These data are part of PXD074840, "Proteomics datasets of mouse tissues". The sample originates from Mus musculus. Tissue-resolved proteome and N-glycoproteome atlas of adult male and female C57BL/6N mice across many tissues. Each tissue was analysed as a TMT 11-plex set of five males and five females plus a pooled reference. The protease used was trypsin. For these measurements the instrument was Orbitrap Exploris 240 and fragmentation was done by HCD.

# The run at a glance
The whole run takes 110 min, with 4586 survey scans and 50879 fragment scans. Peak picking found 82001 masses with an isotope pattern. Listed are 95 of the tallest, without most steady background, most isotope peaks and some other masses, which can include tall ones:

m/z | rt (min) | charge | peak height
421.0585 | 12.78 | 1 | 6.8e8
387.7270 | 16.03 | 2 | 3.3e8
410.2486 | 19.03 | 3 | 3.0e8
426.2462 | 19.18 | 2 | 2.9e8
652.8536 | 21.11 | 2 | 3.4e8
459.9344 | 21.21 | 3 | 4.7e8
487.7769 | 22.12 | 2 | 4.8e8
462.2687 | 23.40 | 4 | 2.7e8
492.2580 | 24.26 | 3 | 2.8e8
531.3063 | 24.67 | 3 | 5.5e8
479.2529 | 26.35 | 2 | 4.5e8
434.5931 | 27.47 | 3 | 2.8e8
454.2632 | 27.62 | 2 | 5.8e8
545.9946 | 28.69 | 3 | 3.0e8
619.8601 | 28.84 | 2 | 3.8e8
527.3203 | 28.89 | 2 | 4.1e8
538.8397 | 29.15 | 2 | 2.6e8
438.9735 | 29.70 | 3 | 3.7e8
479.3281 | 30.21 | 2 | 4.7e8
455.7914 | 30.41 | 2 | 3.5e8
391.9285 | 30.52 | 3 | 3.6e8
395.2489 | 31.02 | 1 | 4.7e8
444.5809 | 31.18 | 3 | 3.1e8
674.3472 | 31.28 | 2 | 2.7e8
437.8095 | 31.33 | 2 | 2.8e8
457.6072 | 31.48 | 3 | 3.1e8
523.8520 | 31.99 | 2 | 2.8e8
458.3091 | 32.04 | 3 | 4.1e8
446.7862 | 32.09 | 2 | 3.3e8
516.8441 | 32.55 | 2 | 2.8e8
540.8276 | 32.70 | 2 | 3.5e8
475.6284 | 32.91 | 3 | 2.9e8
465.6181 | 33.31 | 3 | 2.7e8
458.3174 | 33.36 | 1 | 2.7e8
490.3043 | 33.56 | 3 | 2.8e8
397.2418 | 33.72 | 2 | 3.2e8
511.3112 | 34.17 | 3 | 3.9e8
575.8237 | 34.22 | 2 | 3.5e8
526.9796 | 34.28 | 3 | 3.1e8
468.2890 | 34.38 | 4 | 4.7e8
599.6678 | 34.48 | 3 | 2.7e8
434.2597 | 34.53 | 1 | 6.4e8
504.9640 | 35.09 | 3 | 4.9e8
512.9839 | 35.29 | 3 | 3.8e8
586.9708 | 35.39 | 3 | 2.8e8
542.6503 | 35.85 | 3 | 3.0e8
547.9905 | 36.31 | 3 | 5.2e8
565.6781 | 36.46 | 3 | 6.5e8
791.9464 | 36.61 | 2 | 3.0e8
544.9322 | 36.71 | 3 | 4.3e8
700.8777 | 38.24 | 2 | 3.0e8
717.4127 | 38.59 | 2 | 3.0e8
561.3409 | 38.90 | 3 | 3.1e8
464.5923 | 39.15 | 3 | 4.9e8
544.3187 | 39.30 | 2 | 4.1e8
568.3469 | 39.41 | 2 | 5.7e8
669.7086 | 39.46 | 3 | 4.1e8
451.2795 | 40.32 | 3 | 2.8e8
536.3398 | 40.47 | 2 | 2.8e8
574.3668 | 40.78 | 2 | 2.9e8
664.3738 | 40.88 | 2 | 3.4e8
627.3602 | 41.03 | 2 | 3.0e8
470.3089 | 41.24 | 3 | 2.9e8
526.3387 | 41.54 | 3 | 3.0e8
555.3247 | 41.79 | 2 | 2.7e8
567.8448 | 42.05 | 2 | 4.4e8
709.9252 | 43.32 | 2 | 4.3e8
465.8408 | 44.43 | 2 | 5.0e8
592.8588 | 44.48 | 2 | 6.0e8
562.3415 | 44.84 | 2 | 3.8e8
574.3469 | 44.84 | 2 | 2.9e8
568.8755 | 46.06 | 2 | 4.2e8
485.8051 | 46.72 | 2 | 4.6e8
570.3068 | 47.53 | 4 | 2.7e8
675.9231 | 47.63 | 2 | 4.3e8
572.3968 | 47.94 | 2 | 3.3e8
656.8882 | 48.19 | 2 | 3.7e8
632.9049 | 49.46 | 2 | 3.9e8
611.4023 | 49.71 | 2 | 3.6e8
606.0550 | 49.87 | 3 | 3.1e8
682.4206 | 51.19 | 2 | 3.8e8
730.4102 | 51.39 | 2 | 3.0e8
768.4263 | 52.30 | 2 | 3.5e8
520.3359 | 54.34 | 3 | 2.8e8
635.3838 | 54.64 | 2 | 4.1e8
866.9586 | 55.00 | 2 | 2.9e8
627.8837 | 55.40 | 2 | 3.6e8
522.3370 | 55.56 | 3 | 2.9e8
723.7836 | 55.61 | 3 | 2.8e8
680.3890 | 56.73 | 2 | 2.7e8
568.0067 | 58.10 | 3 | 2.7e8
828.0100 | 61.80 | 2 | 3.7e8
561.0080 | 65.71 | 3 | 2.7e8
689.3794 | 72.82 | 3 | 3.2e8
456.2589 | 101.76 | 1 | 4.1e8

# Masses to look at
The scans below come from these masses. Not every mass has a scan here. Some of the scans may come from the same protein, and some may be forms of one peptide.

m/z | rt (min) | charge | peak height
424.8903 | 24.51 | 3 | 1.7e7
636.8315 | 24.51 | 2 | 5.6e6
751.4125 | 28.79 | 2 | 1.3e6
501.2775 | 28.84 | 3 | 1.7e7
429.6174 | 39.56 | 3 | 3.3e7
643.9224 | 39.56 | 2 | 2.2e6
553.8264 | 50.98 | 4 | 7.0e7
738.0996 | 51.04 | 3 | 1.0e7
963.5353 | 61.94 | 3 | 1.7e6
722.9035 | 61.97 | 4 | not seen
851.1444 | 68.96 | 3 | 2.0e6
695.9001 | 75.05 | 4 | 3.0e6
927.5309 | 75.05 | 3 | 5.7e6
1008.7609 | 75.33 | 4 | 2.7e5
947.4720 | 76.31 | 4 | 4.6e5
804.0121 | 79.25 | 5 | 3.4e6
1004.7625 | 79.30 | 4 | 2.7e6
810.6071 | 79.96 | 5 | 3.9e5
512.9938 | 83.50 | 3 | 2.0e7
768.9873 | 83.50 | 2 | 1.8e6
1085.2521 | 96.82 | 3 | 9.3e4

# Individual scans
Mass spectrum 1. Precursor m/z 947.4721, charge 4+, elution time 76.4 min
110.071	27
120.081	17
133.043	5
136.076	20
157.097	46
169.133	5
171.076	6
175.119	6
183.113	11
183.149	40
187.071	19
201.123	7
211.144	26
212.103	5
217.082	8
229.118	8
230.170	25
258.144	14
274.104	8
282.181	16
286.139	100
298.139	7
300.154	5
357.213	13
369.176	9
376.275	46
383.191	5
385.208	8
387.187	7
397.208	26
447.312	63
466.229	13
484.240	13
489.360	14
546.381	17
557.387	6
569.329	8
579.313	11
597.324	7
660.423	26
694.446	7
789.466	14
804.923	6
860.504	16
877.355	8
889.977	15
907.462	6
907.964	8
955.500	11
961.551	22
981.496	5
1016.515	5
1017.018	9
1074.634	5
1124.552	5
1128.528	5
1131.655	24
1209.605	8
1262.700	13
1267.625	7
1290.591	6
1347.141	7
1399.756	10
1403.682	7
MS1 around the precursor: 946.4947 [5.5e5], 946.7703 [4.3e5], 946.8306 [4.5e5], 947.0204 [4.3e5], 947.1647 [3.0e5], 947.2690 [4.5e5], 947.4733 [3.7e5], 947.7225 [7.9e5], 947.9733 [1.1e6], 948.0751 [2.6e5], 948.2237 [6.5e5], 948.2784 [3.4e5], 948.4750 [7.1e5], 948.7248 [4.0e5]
Interpreted peaks: b3+ = 286.139, y2+ = 447.312, y1+ = 376.275, b2+ = 157.097, PL-CO internal = 183.149, Imm-H = 110.071, PLAD internal = 397.208, PL internal = 211.144, y4+ = 660.423, cleaved tag = 230.170, y9+ = 1131.655, y7+ = 961.551, Imm-Y = 136.076, GE internal = 187.071, Imm-F = 120.081, y3+ = 546.381, PLA internal = 282.181, y6+ = 860.504, y5+ = 789.466, a3+ = 258.144, a4+ = 357.213, PLADS internal = 484.240, y10+ = 1262.700, SI-H2O internal = 183.113, y11+ = 1399.756, y16++ M+1 = 1017.018, EV internal = 229.118, y20++ = 1209.605, TD internal = 217.082, ADS internal = 274.104, y14++ M+1 = 907.964, b4+ = 385.208, SI internal = 201.123, y23++ = 1403.682, LADS internal = 387.187, PLADSI internal = 597.324, y22++ = 1347.141, y14++ = 907.462, y16++ = 1016.515, y8+ = 1074.634, Imm-C(cam) = 133.043, GEVP internal = 383.191, y18++ = 1124.552, LAD internal = 300.154
Sequence: VGEVPLADSILC[Carbamidomethyl]DGLTDAFHNYHMGITAENVAK[TMT6plex] (confidence 99%)
Source protein: a variant or close relative of Acetyl-CoA acetyltransferase, cytosolic (Acat2, Q8CAY6)

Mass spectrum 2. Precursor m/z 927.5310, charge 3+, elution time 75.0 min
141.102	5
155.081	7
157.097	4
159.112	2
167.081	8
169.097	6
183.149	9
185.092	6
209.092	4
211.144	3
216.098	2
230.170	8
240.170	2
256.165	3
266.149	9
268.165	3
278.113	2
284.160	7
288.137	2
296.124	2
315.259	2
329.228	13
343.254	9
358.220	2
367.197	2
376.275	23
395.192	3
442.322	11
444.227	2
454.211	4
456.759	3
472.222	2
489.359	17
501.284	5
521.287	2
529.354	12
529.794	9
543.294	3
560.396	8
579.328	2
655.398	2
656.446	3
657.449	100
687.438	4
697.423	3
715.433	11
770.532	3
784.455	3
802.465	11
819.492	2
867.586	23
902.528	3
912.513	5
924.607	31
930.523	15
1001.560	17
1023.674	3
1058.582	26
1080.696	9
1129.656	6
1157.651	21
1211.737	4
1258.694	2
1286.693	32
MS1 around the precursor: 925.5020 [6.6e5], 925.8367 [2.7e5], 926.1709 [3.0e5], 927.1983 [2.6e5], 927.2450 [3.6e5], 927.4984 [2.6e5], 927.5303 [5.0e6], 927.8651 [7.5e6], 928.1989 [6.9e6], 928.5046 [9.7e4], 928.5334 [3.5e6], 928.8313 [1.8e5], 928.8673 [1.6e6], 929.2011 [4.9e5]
Interpreted peaks: y4+ = 657.449, b10+ = 1286.693, y7+ = 924.607, b8+ = 1058.582, y6+ = 867.586, y1+ = 376.275, b9+ = 1157.651, y2+ = 489.359, b7+ = 1001.560, b6+ = 930.523, y4++ = 329.228, b3+ = 529.354, b4+ = 715.433, b5+ = 802.465, b2+ = 442.322, y9+ = 1080.696, PSV-H2O internal = 266.149, b1+ = 343.254, PI-CO internal = 183.149, PS-H2O internal = 167.081, cleaved tag = 230.170, y3+ = 560.396, GP internal = 155.081, PSV internal = 284.160, a9+ = 1129.656, PA internal = 169.097, PS internal = 185.092, b6-H2O+ = 912.513, PA-CO internal = 141.102, GV internal = 157.097, y10+ = 1211.737, a4+ = 687.438, b4-H2O+ = 697.423, y8+ = 1023.674, a6+ = 902.528, b5-H2O+ = 784.455, y5+ = 770.532, PI internal = 211.144, GPI internal = 268.165, a10+ = 1258.694, SQ internal = 216.098, VMG internal = 288.137, PSVMG internal = 472.222, a1+ = 315.259
Sequence: [TMT6plex]-IVSWSQAGVEPSVMGVGPIPAIK[TMT6plex] (confidence 99%)
Source protein: Acetyl-CoA acetyltransferase, cytosolic (Acat2, Q8CAY6)

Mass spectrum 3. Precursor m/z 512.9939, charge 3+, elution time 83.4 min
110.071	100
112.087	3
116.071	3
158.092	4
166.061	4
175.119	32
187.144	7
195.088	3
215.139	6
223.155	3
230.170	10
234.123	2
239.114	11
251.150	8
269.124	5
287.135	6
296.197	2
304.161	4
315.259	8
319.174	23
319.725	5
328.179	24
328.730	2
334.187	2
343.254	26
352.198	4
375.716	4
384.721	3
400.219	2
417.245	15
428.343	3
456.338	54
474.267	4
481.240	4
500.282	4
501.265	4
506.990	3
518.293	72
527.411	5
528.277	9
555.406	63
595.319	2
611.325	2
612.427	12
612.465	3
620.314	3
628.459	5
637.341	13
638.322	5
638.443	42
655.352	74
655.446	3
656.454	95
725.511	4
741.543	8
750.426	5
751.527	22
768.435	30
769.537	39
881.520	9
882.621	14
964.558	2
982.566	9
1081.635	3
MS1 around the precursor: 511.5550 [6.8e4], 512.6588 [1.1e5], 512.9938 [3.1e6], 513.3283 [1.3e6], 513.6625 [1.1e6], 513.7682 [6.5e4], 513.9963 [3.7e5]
Interpreted peaks: Imm-H = 110.071, b4+ = 656.454, y5+ = 655.352, y4+ = 518.293, b3+ = 555.406, b2+ = 456.338, b4-H2O+ = 638.443, b5+ = 769.537, y1+ = 175.119, y6+ = 768.435, b1+ = 343.254, y5++ = 328.179, y5-H2O++ = 319.174, b5-H2O+ = 751.527, y3+ = 417.245, b6+ = 882.621, y5-H2O+ = 637.341, HT internal = 239.114, cleaved tag = 230.170, y7+ = 881.520, y8+ = 982.566, a5+ = 741.543, LH internal = 251.150, a1+ = 315.259, TL-CO internal = 187.144, TL internal = 215.139, y2-NH3+ = 287.135, y5-NH3+ = 638.322, a3+ = 527.411, a4+ = 628.459, y6-H2O+ = 750.426, y4-H2O+ = 500.282, y2+ = 304.161, LHT internal = 352.198, y4-NH3+ = 501.265, y1-NH3+ = 158.092, y6-H2O++ = 375.716, HTLE internal = 481.240, a2+ = 428.343, LH-CO internal = 223.155, y9+ = 1081.635, Imm-R-NH3 = 112.087, precursor-H2O+++ = 506.990, y6++ = 384.721, y8-H2O+ = 964.558, LHT-H2O internal = 334.187, y3-NH3+ = 400.219
Sequence: [TMT6plex]-ILVTLLHTLER (confidence 99%)
Source protein: Acetyl-CoA acetyltransferase, cytosolic (Acat2, Q8CAY6)

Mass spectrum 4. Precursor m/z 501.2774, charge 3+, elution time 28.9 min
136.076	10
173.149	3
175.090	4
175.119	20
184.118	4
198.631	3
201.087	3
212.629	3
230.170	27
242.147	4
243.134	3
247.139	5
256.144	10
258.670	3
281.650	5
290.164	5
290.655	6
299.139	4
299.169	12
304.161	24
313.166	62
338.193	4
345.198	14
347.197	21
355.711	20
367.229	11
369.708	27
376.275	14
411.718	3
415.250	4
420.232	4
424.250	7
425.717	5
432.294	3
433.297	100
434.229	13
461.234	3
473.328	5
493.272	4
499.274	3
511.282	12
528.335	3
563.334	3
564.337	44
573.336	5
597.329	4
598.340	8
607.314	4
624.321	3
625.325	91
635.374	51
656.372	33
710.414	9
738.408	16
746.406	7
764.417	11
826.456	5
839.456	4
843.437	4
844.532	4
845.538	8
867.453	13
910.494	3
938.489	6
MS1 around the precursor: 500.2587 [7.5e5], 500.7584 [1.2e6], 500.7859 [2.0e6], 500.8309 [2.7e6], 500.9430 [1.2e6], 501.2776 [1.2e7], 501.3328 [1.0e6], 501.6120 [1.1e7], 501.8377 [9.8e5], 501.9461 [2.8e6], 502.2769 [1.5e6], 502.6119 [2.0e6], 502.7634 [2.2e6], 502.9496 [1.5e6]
Interpreted peaks: y2+ = 433.297, b4+ = 625.325, b4++ = 313.166, y4+ = 635.374, y3+ = 564.337, cleaved tag = 230.170, b5++ = 369.708, b4-H2O++ = 304.161, b5+ = 738.408, y1+ = 376.275, b6+ = 867.453, b6++ = 434.229, b3+ = 511.282, y5+ = 764.417, b1+ = 367.229, b3++ = 256.144, a5+ = 710.414, y5-H2O+ = 746.406, b2+ = 424.250, b7+ = 938.489, b3-H2O++ = 247.139, b6-NH3++ = 425.717, a4+ = 597.329, b4-H2O+ = 607.314, b1++ = 184.118, b3-H2O+ = 493.272, a6+ = 839.456, a7+ = 910.494, b7-NH3++ = 461.234, EA internal = 201.087, LE internal = 243.134, b2++ = 212.629
Sequence: [TMT6plex]-HGSNLEAMGK[TMT6plex] (confidence 99%)
Source protein: Acetyl-CoA acetyltransferase, cytosolic (Acat2, Q8CAY6)

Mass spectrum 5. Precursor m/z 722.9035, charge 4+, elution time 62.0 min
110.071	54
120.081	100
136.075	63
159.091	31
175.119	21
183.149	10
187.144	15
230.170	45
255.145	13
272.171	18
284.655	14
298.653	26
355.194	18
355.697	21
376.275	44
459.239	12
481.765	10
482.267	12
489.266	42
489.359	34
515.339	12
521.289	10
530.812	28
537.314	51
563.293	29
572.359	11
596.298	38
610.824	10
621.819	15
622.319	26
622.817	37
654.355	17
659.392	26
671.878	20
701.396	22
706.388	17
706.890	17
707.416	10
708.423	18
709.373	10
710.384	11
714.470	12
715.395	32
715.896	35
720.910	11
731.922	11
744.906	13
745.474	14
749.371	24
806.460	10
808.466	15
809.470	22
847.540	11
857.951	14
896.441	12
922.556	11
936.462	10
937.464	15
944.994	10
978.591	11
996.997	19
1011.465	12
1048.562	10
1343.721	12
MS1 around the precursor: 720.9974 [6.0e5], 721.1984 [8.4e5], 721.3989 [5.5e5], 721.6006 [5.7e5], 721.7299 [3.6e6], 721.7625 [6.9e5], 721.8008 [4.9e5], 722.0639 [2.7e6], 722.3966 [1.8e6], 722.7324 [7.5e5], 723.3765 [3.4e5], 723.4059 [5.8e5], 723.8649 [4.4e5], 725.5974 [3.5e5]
Interpreted peaks: Imm-F = 120.081, Imm-H = 110.071, cleaved tag = 230.170, y1+ = 376.275, y2+ = 489.359, b5+ = 659.392, b3+ = 515.339, y6+ = 847.540, y11++ = 720.910, y7+ = 978.591, b4+ = 572.359, b6+ = 806.460, b9+ = 1048.562
Sequence: [TMT6plex]-TAIGSFNGALSTVPVHEMGTTVIK[TMT6plex] (confidence 90%)
Source protein: Acetyl-CoA acetyltransferase, cytosolic (Acat2, Q8CAY6)
Another precursor seems to contribute: [TMT6plex]-DNHLLGTFDLTGIPPAPR (3+, m/z 721.73): y1+ = 175.119, y2+ = 272.171, b2+ = 459.239, y5+ = 537.314, b3+ = 596.298, y7+ = 707.416, y8+ = 808.466

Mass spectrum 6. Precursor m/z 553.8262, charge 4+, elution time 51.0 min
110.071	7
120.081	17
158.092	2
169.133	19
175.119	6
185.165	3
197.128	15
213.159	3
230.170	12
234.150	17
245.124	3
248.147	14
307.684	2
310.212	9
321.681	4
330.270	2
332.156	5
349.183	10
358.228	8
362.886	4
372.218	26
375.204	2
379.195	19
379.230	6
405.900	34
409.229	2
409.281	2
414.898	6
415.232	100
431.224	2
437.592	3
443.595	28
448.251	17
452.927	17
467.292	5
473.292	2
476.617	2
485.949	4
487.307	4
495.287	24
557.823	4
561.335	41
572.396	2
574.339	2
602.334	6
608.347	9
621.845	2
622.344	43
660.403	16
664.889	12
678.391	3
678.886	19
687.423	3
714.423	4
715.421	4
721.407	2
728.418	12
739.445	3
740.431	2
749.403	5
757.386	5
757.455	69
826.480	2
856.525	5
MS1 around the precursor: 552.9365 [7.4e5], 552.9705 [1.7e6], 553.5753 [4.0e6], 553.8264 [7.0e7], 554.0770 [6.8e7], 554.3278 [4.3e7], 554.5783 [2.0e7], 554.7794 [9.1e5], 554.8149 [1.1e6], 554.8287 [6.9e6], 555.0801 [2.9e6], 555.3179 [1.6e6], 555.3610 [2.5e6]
Interpreted peaks: b7+++ = 415.232, y7+ = 757.455, b7++ = 622.344, y5+ = 561.335, b6+++ = 372.218, b3+ = 495.287, VP-CO internal = 169.133, b5++ = 379.195, b8++ = 678.886, y4+ = 448.251, Imm-F = 120.081, b8+++ = 452.927, y6+ = 660.403, VP internal = 197.128, b3++ = 248.147, cleaved tag = 230.170, b9++ = 728.418, y3+ = 349.183, IVP internal = 310.212, b2+ = 358.228, Imm-H = 110.071, DK[TMT6plex]E internal = 602.334, y7++ = 379.230, y1+ = 175.119, y8+ = 856.525, y3-NH3+ = 332.156, a3+ = 467.292, b5+ = 757.386, FDK[TMT6plex]E internal = 749.403, b6++ = 557.823, b9+++ = 485.949, DK[TMT6plex]EI internal = 715.421, K[TMT6plex]E internal = 487.307, b4++ = 321.681, y7-H2O+ = 739.445, IV internal = 213.159, y2-NH3+ = 245.124, IV-CO internal = 185.165, IVPV internal = 409.281, y1-NH3+ = 158.092, b11++ = 826.480, y7-NH3+ = 740.431, DK[TMT6plex] internal = 473.292, y4-NH3+ = 431.224
Sequence: [TMT6plex]-AGHFDK[TMT6plex]EIVPVLVSSR (confidence 99%)
Source protein: Acetyl-CoA acetyltransferase, cytosolic (Acat2, Q8CAY6)

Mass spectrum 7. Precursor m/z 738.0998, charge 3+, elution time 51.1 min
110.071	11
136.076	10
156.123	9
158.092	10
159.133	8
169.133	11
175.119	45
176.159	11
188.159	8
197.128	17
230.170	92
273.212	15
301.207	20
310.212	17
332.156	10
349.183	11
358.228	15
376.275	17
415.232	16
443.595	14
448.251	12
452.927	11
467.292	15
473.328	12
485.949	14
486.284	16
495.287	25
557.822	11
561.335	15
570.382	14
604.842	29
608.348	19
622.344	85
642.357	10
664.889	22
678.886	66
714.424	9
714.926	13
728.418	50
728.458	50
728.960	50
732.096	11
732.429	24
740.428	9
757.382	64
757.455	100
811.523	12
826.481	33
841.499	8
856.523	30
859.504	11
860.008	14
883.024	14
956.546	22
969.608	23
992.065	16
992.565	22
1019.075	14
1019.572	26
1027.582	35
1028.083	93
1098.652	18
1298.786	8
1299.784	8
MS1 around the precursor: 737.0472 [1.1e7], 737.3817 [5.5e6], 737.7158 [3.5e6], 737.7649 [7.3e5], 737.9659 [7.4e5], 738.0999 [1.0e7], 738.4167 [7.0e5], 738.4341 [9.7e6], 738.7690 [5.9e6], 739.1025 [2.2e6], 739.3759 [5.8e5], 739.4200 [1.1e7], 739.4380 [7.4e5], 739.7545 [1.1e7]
The same neutral mass as scan 6, in a different charge state and at about the same time. The peaks in common include that scan's b9++, b11++, y1+, y3+, y4+, y5+, y7+ and y8+.
Interpreted peaks: y7+ = 757.455, cleaved tag = 230.170, b7++ = 622.344, b8++ = 678.886, b5+ = 757.382, y11++ M+1 = 728.960, b9++ = 728.418, y11++ = 728.458, y1+ = 175.119, b11++ = 826.481, y8+ = 856.523, b3+ = 495.287, precursor-NH3+++ = 732.429, y9+ = 969.608, y15++ = 956.546, b1+ = 301.207, y10+ = 1098.652, IVP internal = 310.212, VP internal = 197.128, a1+ = 273.212, a3+ = 467.292, y5+ = 561.335, b2+ = 358.228, y13++ M+1 = 860.008, b12++ = 883.024, y4+ = 448.251, Imm-H = 110.071, VP-CO internal = 169.133, y13++ = 859.504, precursor-H2O+++ = 732.096, y3+ = 349.183, b6++ = 557.822, y3-NH3+ = 332.156, b4+ = 642.357, y1-NH3+ = 158.092, y7-NH3+ = 740.428
Sequence: [TMT6plex]-AGHFDK[TMT6plex]EIVPVLVSSR (confidence 99%)
Source protein: Acetyl-CoA acetyltransferase, cytosolic (Acat2, Q8CAY6)

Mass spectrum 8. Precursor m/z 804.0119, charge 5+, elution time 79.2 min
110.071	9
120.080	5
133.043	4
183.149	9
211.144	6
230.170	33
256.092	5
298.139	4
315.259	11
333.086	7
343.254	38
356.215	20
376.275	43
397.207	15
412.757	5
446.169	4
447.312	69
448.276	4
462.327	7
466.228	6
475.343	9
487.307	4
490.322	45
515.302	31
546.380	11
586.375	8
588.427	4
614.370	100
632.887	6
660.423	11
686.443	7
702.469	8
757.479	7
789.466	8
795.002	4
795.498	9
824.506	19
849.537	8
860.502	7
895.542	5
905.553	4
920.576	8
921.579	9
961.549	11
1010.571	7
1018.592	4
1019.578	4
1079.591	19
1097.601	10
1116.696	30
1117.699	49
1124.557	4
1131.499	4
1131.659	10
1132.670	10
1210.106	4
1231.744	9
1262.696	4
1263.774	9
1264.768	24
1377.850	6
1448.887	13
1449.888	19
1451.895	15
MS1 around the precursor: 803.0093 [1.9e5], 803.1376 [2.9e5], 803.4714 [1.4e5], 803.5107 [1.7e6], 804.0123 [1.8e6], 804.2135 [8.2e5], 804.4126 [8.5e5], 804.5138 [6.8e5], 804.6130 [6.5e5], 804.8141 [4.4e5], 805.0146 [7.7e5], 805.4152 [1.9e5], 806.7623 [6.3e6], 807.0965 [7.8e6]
Against scan 1, this peptide measures about 229.16 Da heavier. Recurring here: scan 1's y3+, y4+, y5+, y6+, y7+, y9+, y10+ and y18++. Moved by the same mass: that scan's b3+ to 515.302, b4+ to 614.370.
Interpreted peaks: b4+ = 614.370, y2+ = 447.312, y1+ = 376.275, cleaved tag = 230.170, b3+ = 515.302, b9-H2O+ = 1079.591, b6+ = 824.506, PLAD internal = 397.207, y7+ = 961.549, y4+ = 660.423, y3+ = 546.380, b9+ = 1097.601, y9+ M+1 = 1132.670, y9+ = 1131.659, PL-CO internal = 183.149, Imm-H = 110.071, a4+ = 586.375, y5+ = 789.466, C[Carbamidomethyl]DG internal = 333.086, y6+ = 860.502, b8+ = 1010.571, PL internal = 211.144, b7+ = 895.542, Imm-F = 120.080, y18++ = 1124.557, a3+ = 487.307, y10+ = 1262.696, Imm-C(cam) = 133.043, LC[Carbamidomethyl]DG internal = 446.169
Sequence: [TMT6plex]-VGEVPLADSILC[Carbamidomethyl]DGLTDAFHNYHMGITAENVAK[TMT6plex] (confidence 99%)
Source protein: a variant or close relative of Acetyl-CoA acetyltransferase, cytosolic (Acat2, Q8CAY6)
Another precursor seems to contribute: [TMT6plex]-LFPVAFNLVK[TMT6plex] (2+, m/z 803.51): y2+ = 475.343, b2+ = 490.322, y3+ = 588.427, b4+ = 686.443, y4+ = 702.469, b5+ = 757.479, y5+ = 849.537, y6+ = 920.576, b7+ = 1018.592, y8+ = 1116.696

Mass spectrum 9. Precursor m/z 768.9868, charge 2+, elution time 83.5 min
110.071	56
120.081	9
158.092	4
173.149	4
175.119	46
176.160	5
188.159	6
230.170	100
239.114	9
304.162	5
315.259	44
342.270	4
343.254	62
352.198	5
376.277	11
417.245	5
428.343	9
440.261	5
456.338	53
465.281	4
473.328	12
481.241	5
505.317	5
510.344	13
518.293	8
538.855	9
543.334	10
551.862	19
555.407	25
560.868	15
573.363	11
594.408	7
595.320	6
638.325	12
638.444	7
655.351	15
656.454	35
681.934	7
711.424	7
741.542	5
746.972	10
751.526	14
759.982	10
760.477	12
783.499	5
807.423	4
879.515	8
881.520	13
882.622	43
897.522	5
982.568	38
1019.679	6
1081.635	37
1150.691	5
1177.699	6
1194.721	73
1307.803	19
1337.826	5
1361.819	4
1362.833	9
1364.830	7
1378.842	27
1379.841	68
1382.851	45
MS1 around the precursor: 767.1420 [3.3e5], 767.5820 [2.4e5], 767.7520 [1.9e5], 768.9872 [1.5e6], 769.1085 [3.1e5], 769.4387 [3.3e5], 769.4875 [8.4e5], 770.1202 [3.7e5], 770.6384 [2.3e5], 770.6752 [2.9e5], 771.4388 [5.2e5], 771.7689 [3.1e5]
The same neutral mass as scan 3, in a different charge state and at about the same time. Recurring here: that scan's y1+, y2+, y3+, y4+, y5+, y7+, y8+ and y9+.
Interpreted peaks: cleaved tag = 230.170, y10+ = 1194.721, b1+ = 343.254, Imm-H = 110.071, b2+ = 456.338, y1+ = 175.119, a1+ = 315.259, b6+ = 882.622, y8+ = 982.568, y9+ = 1081.635, b4+ = 656.454, b3+ = 555.407, b8-H2O++ = 551.862, y5+ = 655.351, b8++ = 560.868, b5-H2O+ = 751.526, y7+ = 881.520, b7++ = 510.344, y5-NH3+ = 638.325, precursor-NH3++ = 760.477, precursor-H2O++ = 759.982, a2+ = 428.343, HT internal = 239.114, y4+ = 518.293, b4-H2O+ = 638.444, b10++ = 681.934, y10-NH3+ = 1177.699, b7+ = 1019.679, y3+ = 417.245, HTLE internal = 481.241, y2+ = 304.162, LHT internal = 352.198, y1-NH3+ = 158.092, TLLH internal = 465.281
Sequence: [TMT6plex]-ILVTLLHTLER (confidence 99%)
Source protein: Acetyl-CoA acetyltransferase, cytosolic (Acat2, Q8CAY6)
Another precursor seems to contribute: [TMT6plex]-ELAPAVSVLQLFC[Carbamidomethyl]SSPK[TMT6plex] (3+, m/z 768.77): y1+ = 376.277, y2+ = 473.328, b3+ = 543.334, b5+ = 711.424, y5+ = 807.423, b7+ = 897.522

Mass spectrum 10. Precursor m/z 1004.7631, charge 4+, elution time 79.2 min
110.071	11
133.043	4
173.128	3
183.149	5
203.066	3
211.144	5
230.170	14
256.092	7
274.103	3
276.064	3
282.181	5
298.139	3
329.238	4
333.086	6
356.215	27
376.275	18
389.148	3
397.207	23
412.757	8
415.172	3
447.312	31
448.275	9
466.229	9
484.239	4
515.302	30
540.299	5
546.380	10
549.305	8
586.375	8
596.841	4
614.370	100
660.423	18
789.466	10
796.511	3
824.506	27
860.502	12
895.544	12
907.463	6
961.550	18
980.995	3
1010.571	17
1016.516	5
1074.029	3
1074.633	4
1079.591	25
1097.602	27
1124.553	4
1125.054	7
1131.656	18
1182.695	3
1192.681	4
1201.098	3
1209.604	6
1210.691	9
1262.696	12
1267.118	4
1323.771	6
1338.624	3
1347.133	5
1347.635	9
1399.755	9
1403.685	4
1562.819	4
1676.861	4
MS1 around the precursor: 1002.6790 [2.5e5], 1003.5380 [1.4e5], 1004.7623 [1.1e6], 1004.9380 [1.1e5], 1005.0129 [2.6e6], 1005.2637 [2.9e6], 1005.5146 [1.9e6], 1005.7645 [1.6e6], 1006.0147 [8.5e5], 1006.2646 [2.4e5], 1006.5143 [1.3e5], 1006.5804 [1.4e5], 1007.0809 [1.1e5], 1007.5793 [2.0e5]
Same neutral mass as scan 8, in a different charge state and at about the same time. The peaks in common include scan 8's y3+, y4+, y5+, y6+, y7+, y9+, y10+ and y18++.
Interpreted peaks: b4+ = 614.370, y2+ = 447.312, b3+ = 515.302, b9+ = 1097.602, b6+ = 824.506, b9-H2O+ = 1079.591, PLAD internal = 397.207, y7+ = 961.550, y9+ = 1131.656, y1+ = 376.275, y4+ = 660.423, b8+ = 1010.571, cleaved tag = 230.170, y10+ = 1262.696, b7+ = 895.544, y6+ = 860.502, Imm-H = 110.071, y5+ = 789.466, y3+ = 546.380, y22++ M+1 = 1347.635, y11+ = 1399.755, b10+ = 1210.691, a4+ = 586.375, y18++ M+1 = 1125.054, ADS-H2O internal = 256.092, C[Carbamidomethyl]DG internal = 333.086, y20++ = 1209.604, y14++ = 907.463, b11+ = 1323.771, y16++ = 1016.516, PL-CO internal = 183.149, y22++ = 1347.133, PL internal = 211.144, PLA internal = 282.181, y18++ = 1124.553, b1+ = 329.238, Imm-C(cam) = 133.043, y12+ = 1562.819, y13+ = 1676.861, PLADS internal = 484.239, y21++ = 1267.118, y23++ = 1403.685, b10-H2O+ = 1192.681, y8+ = 1074.633, C[Carbamidomethyl]D internal = 276.064, a6+ = 796.511, y20-NH3++ = 1201.098, HNY internal = 415.172, ADS internal = 274.103, y22-NH3++ = 1338.624, y17++ = 1074.029, a10+ = 1182.695, LC[Carbamidomethyl]D internal = 389.148, y15++ = 980.995, DS internal = 203.066
Sequence: [TMT6plex]-VGEVPLADSILC[Carbamidomethyl]DGLTDAFHNYHMGITAENVAK[TMT6plex] (confidence 99%)
Source protein: a variant or close relative of Acetyl-CoA acetyltransferase, cytosolic (Acat2, Q8CAY6)

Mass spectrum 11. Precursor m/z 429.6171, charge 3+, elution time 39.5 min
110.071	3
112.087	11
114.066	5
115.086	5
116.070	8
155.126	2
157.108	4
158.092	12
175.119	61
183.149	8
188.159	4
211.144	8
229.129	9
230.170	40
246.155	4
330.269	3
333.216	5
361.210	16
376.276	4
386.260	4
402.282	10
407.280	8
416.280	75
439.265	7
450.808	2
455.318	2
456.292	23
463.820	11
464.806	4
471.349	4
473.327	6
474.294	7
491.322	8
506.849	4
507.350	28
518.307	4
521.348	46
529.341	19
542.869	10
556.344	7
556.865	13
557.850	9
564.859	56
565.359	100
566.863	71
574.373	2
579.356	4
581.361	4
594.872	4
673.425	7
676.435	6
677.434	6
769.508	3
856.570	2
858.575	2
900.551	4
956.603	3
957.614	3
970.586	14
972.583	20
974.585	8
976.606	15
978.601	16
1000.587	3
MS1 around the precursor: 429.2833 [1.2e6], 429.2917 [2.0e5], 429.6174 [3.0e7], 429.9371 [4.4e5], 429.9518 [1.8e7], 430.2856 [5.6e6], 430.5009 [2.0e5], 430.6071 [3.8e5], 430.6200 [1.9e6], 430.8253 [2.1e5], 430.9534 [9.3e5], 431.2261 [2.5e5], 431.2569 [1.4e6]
Interpreted peaks: b3++ = 416.280, y1+ = 175.119, b5++ = 521.348, cleaved tag = 230.170, y4+ = 456.292, b1+ = 361.210, b6++ = 556.865, y1-NH3+ = 158.092, y6++ = 463.820, Imm-R-NH3 = 112.087, y2-NH3+ = 229.129, y5++ = 407.280, y4-NH3+ = 439.265, b2+ = 474.294, a1+ = 333.216, b4++ = 464.806, y1-H2O+ = 157.108, y2+ = 246.155
Sequence: [TMT6plex]-MLK[TMT6plex]PLAR (confidence 99%)
Source protein: Acetyl-CoA acetyltransferase, cytosolic (Acat2, Q8CAY6)

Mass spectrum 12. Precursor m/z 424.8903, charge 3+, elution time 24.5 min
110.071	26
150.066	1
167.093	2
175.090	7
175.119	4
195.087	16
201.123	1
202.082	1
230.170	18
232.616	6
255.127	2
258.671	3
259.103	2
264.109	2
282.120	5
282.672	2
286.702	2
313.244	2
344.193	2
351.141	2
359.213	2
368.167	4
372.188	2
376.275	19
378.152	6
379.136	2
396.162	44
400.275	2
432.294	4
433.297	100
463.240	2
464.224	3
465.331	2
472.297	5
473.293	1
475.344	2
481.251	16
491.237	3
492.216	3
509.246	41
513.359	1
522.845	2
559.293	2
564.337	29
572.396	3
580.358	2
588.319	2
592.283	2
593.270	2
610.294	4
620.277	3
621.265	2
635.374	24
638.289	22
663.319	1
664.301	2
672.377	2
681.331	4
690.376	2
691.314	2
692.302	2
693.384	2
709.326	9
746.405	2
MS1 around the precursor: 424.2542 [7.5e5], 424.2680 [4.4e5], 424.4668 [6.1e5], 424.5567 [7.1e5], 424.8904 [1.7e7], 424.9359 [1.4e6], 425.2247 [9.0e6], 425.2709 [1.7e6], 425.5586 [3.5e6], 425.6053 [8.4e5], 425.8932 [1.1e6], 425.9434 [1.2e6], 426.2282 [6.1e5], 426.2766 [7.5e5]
Against scan 4, the neutral mass is about 229.16 Da lighter. The peaks in common include that scan's y1+, y2+, y3+ and y4+. Moved by the same mass, divided by the ion's charge: that scan's b2+ to 195.087, b3+ to 282.120, b4+ to 396.162, b5+ to 509.246, b5++ to 255.127.
Interpreted peaks: y2+ = 433.297, b4+ = 396.162, b5+ = 509.246, y3+ = 564.337, Imm-H = 110.071, y4+ = 635.374, b6+ = 638.289, y1+ = 376.275, cleaved tag = 230.170, b2+ = 195.087, a5+ = 481.251, b7+ = 709.326, b4-H2O+ = 378.152, b3+ = 282.120, a7+ = 681.331, a6+ = 610.294, a4+ = 368.167, b5-H2O+ = 491.237, b6-H2O+ = 620.277, b5-NH3+ = 492.216, b6-NH3+ = 621.265, b7-H2O+ = 691.314, b7-NH3+ = 692.302, b5++ = 255.127, GSN internal = 259.103, GSNL internal = 372.188, y3++ = 282.672, b4-NH3+ = 379.136, y5-H2O+ = 746.405, b3-H2O+ = 264.109, y9-H2O++ = 559.293, a2+ = 167.093, SN internal = 202.082
Sequence: HGSNLEAMGK[TMT6plex] (confidence 99%)
Source protein: Acetyl-CoA acetyltransferase, cytosolic (Acat2, Q8CAY6)

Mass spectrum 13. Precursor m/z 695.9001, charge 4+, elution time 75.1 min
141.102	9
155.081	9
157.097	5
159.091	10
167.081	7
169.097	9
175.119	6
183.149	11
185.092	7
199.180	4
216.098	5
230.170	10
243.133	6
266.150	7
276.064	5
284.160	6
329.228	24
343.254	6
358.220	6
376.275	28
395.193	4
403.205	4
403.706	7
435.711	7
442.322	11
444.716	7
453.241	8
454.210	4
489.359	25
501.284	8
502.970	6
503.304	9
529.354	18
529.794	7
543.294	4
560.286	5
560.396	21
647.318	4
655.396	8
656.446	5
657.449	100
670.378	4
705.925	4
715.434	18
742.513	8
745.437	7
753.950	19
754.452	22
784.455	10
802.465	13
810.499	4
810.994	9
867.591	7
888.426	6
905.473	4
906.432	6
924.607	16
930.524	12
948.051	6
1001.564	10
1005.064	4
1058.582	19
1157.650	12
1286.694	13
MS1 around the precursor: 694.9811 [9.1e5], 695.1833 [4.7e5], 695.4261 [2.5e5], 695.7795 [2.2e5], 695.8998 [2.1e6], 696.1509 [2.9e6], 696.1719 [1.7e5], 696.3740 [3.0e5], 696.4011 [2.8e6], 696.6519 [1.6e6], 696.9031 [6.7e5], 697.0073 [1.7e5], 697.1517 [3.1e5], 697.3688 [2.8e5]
The same neutral mass as scan 2, in a different charge state and at about the same time. The peaks in common include that scan's b10+, y1+, y2+, y3+, y4+, y4++, y6+ and y7+.
Interpreted peaks: y4+ = 657.449, y1+ = 376.275, y2+ = 489.359, y4++ = 329.228, y3+ = 560.396, b8+ = 1058.582, b3+ = 529.354, b4+ = 715.434, y7+ = 924.607, b10+ = 1286.694, b5+ = 802.465, b6+ = 930.524, b9+ = 1157.650, b2+ = 442.322, cleaved tag = 230.170, b5-H2O+ = 784.455, Imm-W = 159.091, b7+ = 1001.564, PA-CO internal = 141.102, GP internal = 155.081, PA internal = 169.097, y6+ = 867.591, PSV-H2O internal = 266.150, PS-H2O internal = 167.081, PS internal = 185.092, b1+ = 343.254, PSV internal = 284.160, SQ internal = 216.098, GV internal = 157.097
Sequence: [TMT6plex]-IVSWSQAGVEPSVMGVGPIPAIK[TMT6plex] (confidence 99%)
Source protein: Acetyl-CoA acetyltransferase, cytosolic (Acat2, Q8CAY6)

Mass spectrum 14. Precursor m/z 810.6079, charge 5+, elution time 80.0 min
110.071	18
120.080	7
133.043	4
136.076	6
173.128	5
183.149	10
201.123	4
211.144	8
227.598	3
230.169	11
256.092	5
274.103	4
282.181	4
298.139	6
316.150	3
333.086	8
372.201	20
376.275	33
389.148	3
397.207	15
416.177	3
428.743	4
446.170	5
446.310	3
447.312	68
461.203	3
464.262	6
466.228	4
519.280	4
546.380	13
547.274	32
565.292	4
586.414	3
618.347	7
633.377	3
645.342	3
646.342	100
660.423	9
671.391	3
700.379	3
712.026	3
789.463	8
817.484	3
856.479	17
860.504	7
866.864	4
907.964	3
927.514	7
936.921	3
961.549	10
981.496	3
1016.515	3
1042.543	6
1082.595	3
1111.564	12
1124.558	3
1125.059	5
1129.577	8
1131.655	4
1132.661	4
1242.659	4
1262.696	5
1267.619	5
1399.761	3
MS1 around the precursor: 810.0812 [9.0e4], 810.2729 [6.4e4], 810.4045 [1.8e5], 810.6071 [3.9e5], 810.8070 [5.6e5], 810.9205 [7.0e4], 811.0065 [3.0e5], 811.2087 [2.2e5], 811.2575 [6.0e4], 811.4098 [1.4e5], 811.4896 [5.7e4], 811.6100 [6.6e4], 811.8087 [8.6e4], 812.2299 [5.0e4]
Interpreted peaks: b4+ = 646.342, y2+ = 447.312, y1+ = 376.275, b3+ = 547.274, Imm-H = 110.071, b6+ = 856.479, PLAD internal = 397.207, y3+ = 546.380, b9-H2O+ = 1111.564, cleaved tag = 230.169, PL-CO internal = 183.149, y7+ = 961.549, y4+ = 660.423, y5+ = 789.463, PL internal = 211.144, b9+ = 1129.577, C[Carbamidomethyl]DG internal = 333.086, Imm-F = 120.080, b7+ = 927.514, y6+ = 860.504, a4+ = 618.347, DSI-H2O internal = 298.139, Imm-Y = 136.076, b8+ = 1042.543, ADS-H2O internal = 256.092, y18++ M+1 = 1125.059, SI-CO internal = 173.128, y10+ = 1262.696, LC[Carbamidomethyl]DG internal = 446.170, y9+ M+1 = 1132.661, y9+ = 1131.655, a3+ = 519.280, b10+ = 1242.659, SI internal = 201.123, Imm-C(cam) = 133.043, ADS internal = 274.103, PLA internal = 282.181, DSI internal = 316.150, y11+ = 1399.761, y16++ = 1016.515, y18++ = 1124.558, y11++ = 700.379, TAEN internal = 416.177, LC[Carbamidomethyl]D internal = 389.148
Sequence: [TMT6plex]-MGEVPLADSILC[Carbamidomethyl]DGLTDAFHNYHMGITAENVAK[TMT6plex] selected as M+1 (confidence 98%)
Source protein: Acetyl-CoA acetyltransferase, cytosolic (Acat2, Q8CAY6)

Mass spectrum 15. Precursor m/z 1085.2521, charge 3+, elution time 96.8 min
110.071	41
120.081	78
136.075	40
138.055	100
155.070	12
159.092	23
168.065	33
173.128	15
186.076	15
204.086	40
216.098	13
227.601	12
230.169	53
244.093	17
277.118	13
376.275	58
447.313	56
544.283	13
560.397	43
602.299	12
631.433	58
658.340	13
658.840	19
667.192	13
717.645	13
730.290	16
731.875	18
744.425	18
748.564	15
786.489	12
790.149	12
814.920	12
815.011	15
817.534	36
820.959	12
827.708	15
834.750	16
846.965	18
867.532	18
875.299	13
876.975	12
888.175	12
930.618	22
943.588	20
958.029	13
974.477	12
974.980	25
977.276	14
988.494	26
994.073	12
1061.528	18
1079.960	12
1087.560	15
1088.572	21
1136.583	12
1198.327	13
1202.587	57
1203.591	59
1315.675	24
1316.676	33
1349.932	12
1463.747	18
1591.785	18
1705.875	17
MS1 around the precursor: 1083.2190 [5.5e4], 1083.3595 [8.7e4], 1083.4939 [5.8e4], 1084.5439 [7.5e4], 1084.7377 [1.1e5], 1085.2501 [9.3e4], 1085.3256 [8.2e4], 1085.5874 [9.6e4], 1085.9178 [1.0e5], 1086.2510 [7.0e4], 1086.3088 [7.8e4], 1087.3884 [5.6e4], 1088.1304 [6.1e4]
Interpreted peaks: Imm-F = 120.081, b9+ M+1 = 1203.591, y4+ = 631.433, y1+ = 376.275, b9+ = 1202.587, y2+ = 447.313, cleaved tag = 230.169, y3+ = 560.397, Imm-Y = 136.075, y6+ = 817.534, b10+ M+1 = 1316.676, b7+ = 988.494, b10+ = 1315.675, Imm-W = 159.092, y7+ = 930.618, b12+ = 1591.785, b5+ = 744.425, b8+ = 1087.560
Sequence: [TMT6plex]-AGWSLEDVDLFEINEAYAALSVAIAK[TMT6plex] (confidence 90%)
Source protein: a variant or close relative of Acetyl-CoA acetyltransferase, cytosolic (Acat2, Q8CAY6)

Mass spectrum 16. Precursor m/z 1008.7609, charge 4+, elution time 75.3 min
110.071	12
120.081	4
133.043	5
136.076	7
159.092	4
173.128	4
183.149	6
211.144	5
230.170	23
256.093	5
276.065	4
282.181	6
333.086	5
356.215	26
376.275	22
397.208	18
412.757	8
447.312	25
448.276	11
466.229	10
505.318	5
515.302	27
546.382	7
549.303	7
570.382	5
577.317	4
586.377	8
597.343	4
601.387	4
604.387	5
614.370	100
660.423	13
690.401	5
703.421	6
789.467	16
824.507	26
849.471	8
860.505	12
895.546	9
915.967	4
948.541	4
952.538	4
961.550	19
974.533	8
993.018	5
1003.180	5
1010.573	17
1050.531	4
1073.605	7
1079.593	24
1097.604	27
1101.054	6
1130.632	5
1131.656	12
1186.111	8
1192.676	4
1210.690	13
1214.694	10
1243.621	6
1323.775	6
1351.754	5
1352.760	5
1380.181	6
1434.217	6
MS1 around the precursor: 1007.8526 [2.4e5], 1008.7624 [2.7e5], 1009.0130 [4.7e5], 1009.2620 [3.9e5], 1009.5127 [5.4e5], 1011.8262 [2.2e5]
Against scan 10, the neutral mass is about 15.99 Da heavier. The peaks in common include that scan's y1+, y2+, y3+, y4+, y5+, y6+, y7+ and y9+.
Interpreted peaks: b4+ = 614.370, b3+ = 515.302, b9+ = 1097.604, b6+ = 824.507, y2+ = 447.312, b9-H2O+ = 1079.593, cleaved tag = 230.170, y1+ = 376.275, y7+ = 961.550, PLAD internal = 397.208, b8+ = 1010.573, y5+ = 789.467, y4+ = 660.423, b10+ = 1210.690, Imm-H = 110.071, y6+ = 860.505, y9+ = 1131.656, y10-CH4SO+ = 1214.694, b7+ = 895.546, a4+ = 586.377, Imm-Y = 136.076, y3+ = 546.382, b11+ = 1323.775, PLA internal = 282.181, PL-CO internal = 183.149, y11-CH4SO+ M+1 = 1352.760, C[Carbamidomethyl]DG internal = 333.086, PL internal = 211.144, Imm-C(cam) = 133.043, y11-CH4SO+ = 1351.754, Imm-F = 120.081, b10-H2O+ = 1192.676, C[Carbamidomethyl]D internal = 276.065
Sequence: [TMT6plex]-VGEVPLADSILC[Carbamidomethyl]DGLTDAFHNYHM[Oxidation]GITAENVAK[TMT6plex] (confidence 99%)
Source protein: a variant or close relative of Acetyl-CoA acetyltransferase, cytosolic (Acat2, Q8CAY6)

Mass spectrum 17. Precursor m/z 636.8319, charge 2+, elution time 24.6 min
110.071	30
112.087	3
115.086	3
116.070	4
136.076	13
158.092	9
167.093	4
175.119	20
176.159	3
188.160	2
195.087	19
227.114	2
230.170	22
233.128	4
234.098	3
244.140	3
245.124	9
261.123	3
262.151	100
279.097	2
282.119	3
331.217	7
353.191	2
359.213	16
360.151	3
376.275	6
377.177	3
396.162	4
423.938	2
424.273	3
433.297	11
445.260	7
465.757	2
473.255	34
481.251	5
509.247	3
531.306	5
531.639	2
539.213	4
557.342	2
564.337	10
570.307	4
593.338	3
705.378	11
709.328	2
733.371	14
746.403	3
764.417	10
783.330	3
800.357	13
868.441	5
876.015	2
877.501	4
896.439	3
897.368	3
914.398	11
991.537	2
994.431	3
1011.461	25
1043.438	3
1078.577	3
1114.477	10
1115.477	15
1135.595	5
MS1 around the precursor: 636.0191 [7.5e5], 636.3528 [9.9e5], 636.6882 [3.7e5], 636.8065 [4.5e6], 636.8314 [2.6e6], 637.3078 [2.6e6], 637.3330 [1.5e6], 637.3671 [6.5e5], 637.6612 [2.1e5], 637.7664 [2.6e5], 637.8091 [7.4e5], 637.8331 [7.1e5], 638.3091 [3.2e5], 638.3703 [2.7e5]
Same neutral mass as scan 12, at another charge and at about the same time. Shared peaks include scan 12's b2+, b3+, b4+, b5+, b7+, y1+, y2+ and y3+.
Interpreted peaks: Imm-H = 110.071, cleaved tag = 230.170, b2+ = 195.087, y2+ = 433.297, y3+ = 564.337, y5+ = 764.417, y1+ = 376.275, y9+ = 1135.595, a5+ = 481.251, a2+ = 167.093, y6+ = 877.501, b4+ = 396.162, y8+ = 1078.577, b5+ = 509.247, b3+ = 282.119, y5-H2O+ = 746.403, y7+ = 991.537, b7+ = 709.328
Sequence: HGSNLEAMGK[TMT6plex] (confidence 99%)
Source protein: Acetyl-CoA acetyltransferase, cytosolic (Acat2, Q8CAY6)

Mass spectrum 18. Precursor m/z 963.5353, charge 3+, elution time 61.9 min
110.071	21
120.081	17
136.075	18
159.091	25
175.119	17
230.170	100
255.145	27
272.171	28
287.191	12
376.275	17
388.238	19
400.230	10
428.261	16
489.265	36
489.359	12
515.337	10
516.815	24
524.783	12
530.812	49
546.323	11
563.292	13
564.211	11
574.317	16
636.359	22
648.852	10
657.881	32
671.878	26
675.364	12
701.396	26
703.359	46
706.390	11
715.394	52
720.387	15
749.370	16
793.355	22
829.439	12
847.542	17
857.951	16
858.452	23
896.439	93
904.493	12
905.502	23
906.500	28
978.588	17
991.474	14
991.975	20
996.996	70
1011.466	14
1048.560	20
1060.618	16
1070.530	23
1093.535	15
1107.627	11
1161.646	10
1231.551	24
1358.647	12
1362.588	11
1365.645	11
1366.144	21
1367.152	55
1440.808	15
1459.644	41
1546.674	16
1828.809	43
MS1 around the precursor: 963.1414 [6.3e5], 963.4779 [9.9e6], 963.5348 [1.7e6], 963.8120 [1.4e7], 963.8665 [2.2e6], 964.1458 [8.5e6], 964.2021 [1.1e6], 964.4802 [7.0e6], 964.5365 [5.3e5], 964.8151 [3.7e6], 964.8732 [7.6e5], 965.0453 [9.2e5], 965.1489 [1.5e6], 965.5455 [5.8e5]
The same neutral mass as scan 5, in a different charge state and at about the same time. The peaks in common include that scan's b3+, b9+, y1+, y2+, y6+ and y7+.
Interpreted peaks: cleaved tag = 230.170, Imm-H = 110.071, b9+ = 1048.560, Imm-F = 120.081, y1+ = 376.275, y7+ = 978.588, y6+ = 847.542, y11+ = 1440.808, y2+ = 489.359, y8+ = 1107.627, b3+ = 515.337, b10+ = 1161.646
Sequence: [TMT6plex]-TAIGSFNGALSTVPVHEMGTTVIK[TMT6plex] (confidence 90%)
Source protein: Acetyl-CoA acetyltransferase, cytosolic (Acat2, Q8CAY6)
Another precursor seems to contribute: [TMT6plex]-GTWEK[TMT6plex]PGGASPMGYDFWYQPR (3+, m/z 963.48): y1+ = 175.119, y2+ = 272.171, b2+ = 388.238, y3+ = 400.230, y4+ = 563.292, b3+ = 574.317, b4+ = 703.359, y5+ = 749.370, y6+ = 896.439, y7+ = 1011.466, b5+ = 1060.618, y9+ = 1231.551, y10+ = 1362.588, y11+ = 1459.644, y12+ = 1546.674, y16+ = 1828.809

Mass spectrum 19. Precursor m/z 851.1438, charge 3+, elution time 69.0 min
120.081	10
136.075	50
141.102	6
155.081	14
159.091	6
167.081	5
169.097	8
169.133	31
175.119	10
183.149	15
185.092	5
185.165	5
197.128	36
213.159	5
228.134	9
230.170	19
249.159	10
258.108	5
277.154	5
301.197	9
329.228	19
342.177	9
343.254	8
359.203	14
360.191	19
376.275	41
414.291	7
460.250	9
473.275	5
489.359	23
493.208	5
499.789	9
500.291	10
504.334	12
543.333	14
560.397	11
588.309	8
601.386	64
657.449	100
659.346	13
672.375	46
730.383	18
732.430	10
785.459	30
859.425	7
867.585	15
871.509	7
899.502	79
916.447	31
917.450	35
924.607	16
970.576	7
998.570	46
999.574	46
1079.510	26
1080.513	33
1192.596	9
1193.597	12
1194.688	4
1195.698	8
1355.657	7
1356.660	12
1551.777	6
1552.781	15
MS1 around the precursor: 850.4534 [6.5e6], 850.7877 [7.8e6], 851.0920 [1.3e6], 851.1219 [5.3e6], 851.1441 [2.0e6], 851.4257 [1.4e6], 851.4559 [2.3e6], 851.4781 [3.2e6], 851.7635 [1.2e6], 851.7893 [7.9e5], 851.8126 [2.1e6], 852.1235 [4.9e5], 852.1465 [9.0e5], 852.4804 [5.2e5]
Against scan 2, the neutral mass is about 229.16 Da lighter. The peaks in common include scan 2's y1+, y2+, y3+, y4+, y4++, y6+ and y7+. Moved by the same mass: that scan's b2+ to 213.159.
Interpreted peaks: y4+ = 657.449, y1+ = 376.275, y2+ = 489.359, y4++ = 329.228, cleaved tag = 230.170, y7+ = 924.607, y6+ = 867.585, y3+ = 560.397, AGV internal = 228.134, Imm-W = 159.091, a2+ = 185.165, b2+ = 213.159
Sequence: IVSWSQAGVEPSVMGVGPIPAIK[TMT6plex] (confidence 90%)
Source protein: Acetyl-CoA acetyltransferase, cytosolic (Acat2, Q8CAY6)

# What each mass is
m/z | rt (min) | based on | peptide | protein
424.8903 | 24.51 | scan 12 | HGSNLEAMGK[TMT6plex] | Acat2
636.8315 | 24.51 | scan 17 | HGSNLEAMGK[TMT6plex] | Acat2
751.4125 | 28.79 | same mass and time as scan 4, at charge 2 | [TMT6plex]-HGSNLEAMGK[TMT6plex] | Acat2
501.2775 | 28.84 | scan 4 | [TMT6plex]-HGSNLEAMGK[TMT6plex] | Acat2
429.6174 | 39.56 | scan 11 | [TMT6plex]-MLK[TMT6plex]PLAR | Acat2
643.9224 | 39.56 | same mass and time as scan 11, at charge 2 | [TMT6plex]-MLK[TMT6plex]PLAR | Acat2
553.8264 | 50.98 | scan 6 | [TMT6plex]-AGHFDK[TMT6plex]EIVPVLVSSR | Acat2
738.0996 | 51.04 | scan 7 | [TMT6plex]-AGHFDK[TMT6plex]EIVPVLVSSR | Acat2
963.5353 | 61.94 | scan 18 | [TMT6plex]-TAIGSFNGALSTVPVHEMGTTVIK[TMT6plex] | Acat2
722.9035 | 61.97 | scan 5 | [TMT6plex]-TAIGSFNGALSTVPVHEMGTTVIK[TMT6plex] | Acat2
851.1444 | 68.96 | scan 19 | IVSWSQAGVEPSVMGVGPIPAIK[TMT6plex] | Acat2
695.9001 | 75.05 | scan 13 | [TMT6plex]-IVSWSQAGVEPSVMGVGPIPAIK[TMT6plex] | Acat2
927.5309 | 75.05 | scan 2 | [TMT6plex]-IVSWSQAGVEPSVMGVGPIPAIK[TMT6plex] | Acat2
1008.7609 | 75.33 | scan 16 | [TMT6plex]-VGEVPLADSILC[Carbamidomethyl]DGLTDAFHNYHM[Oxidation]GITAENVAK[TMT6plex] | a variant or close relative of Acat2
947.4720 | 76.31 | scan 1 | VGEVPLADSILC[Carbamidomethyl]DGLTDAFHNYHMGITAENVAK[TMT6plex] | a variant or close relative of Acat2
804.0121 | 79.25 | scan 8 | [TMT6plex]-VGEVPLADSILC[Carbamidomethyl]DGLTDAFHNYHMGITAENVAK[TMT6plex] | a variant or close relative of Acat2
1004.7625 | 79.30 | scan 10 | [TMT6plex]-VGEVPLADSILC[Carbamidomethyl]DGLTDAFHNYHMGITAENVAK[TMT6plex] | a variant or close relative of Acat2
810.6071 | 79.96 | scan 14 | [TMT6plex]-MGEVPLADSILC[Carbamidomethyl]DGLTDAFHNYHMGITAENVAK[TMT6plex] selected as M+1 | Acat2
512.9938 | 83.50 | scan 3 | [TMT6plex]-ILVTLLHTLER | Acat2
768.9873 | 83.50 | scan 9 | [TMT6plex]-ILVTLLHTLER | Acat2
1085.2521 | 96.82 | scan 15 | [TMT6plex]-AGWSLEDVDLFEINEAYAALSVAIAK[TMT6plex] | a variant or close relative of Acat2

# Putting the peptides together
- Scans 1, 2, 3, 4, 5, 6, 7, 8, 9, 10, 11, 12, 13, 14, 15, 16, 17, 18 and 19: 9 peptides of Acetyl-CoA acetyltransferase, cytosolic (Acat2, Q8CAY6) or of its close relatives.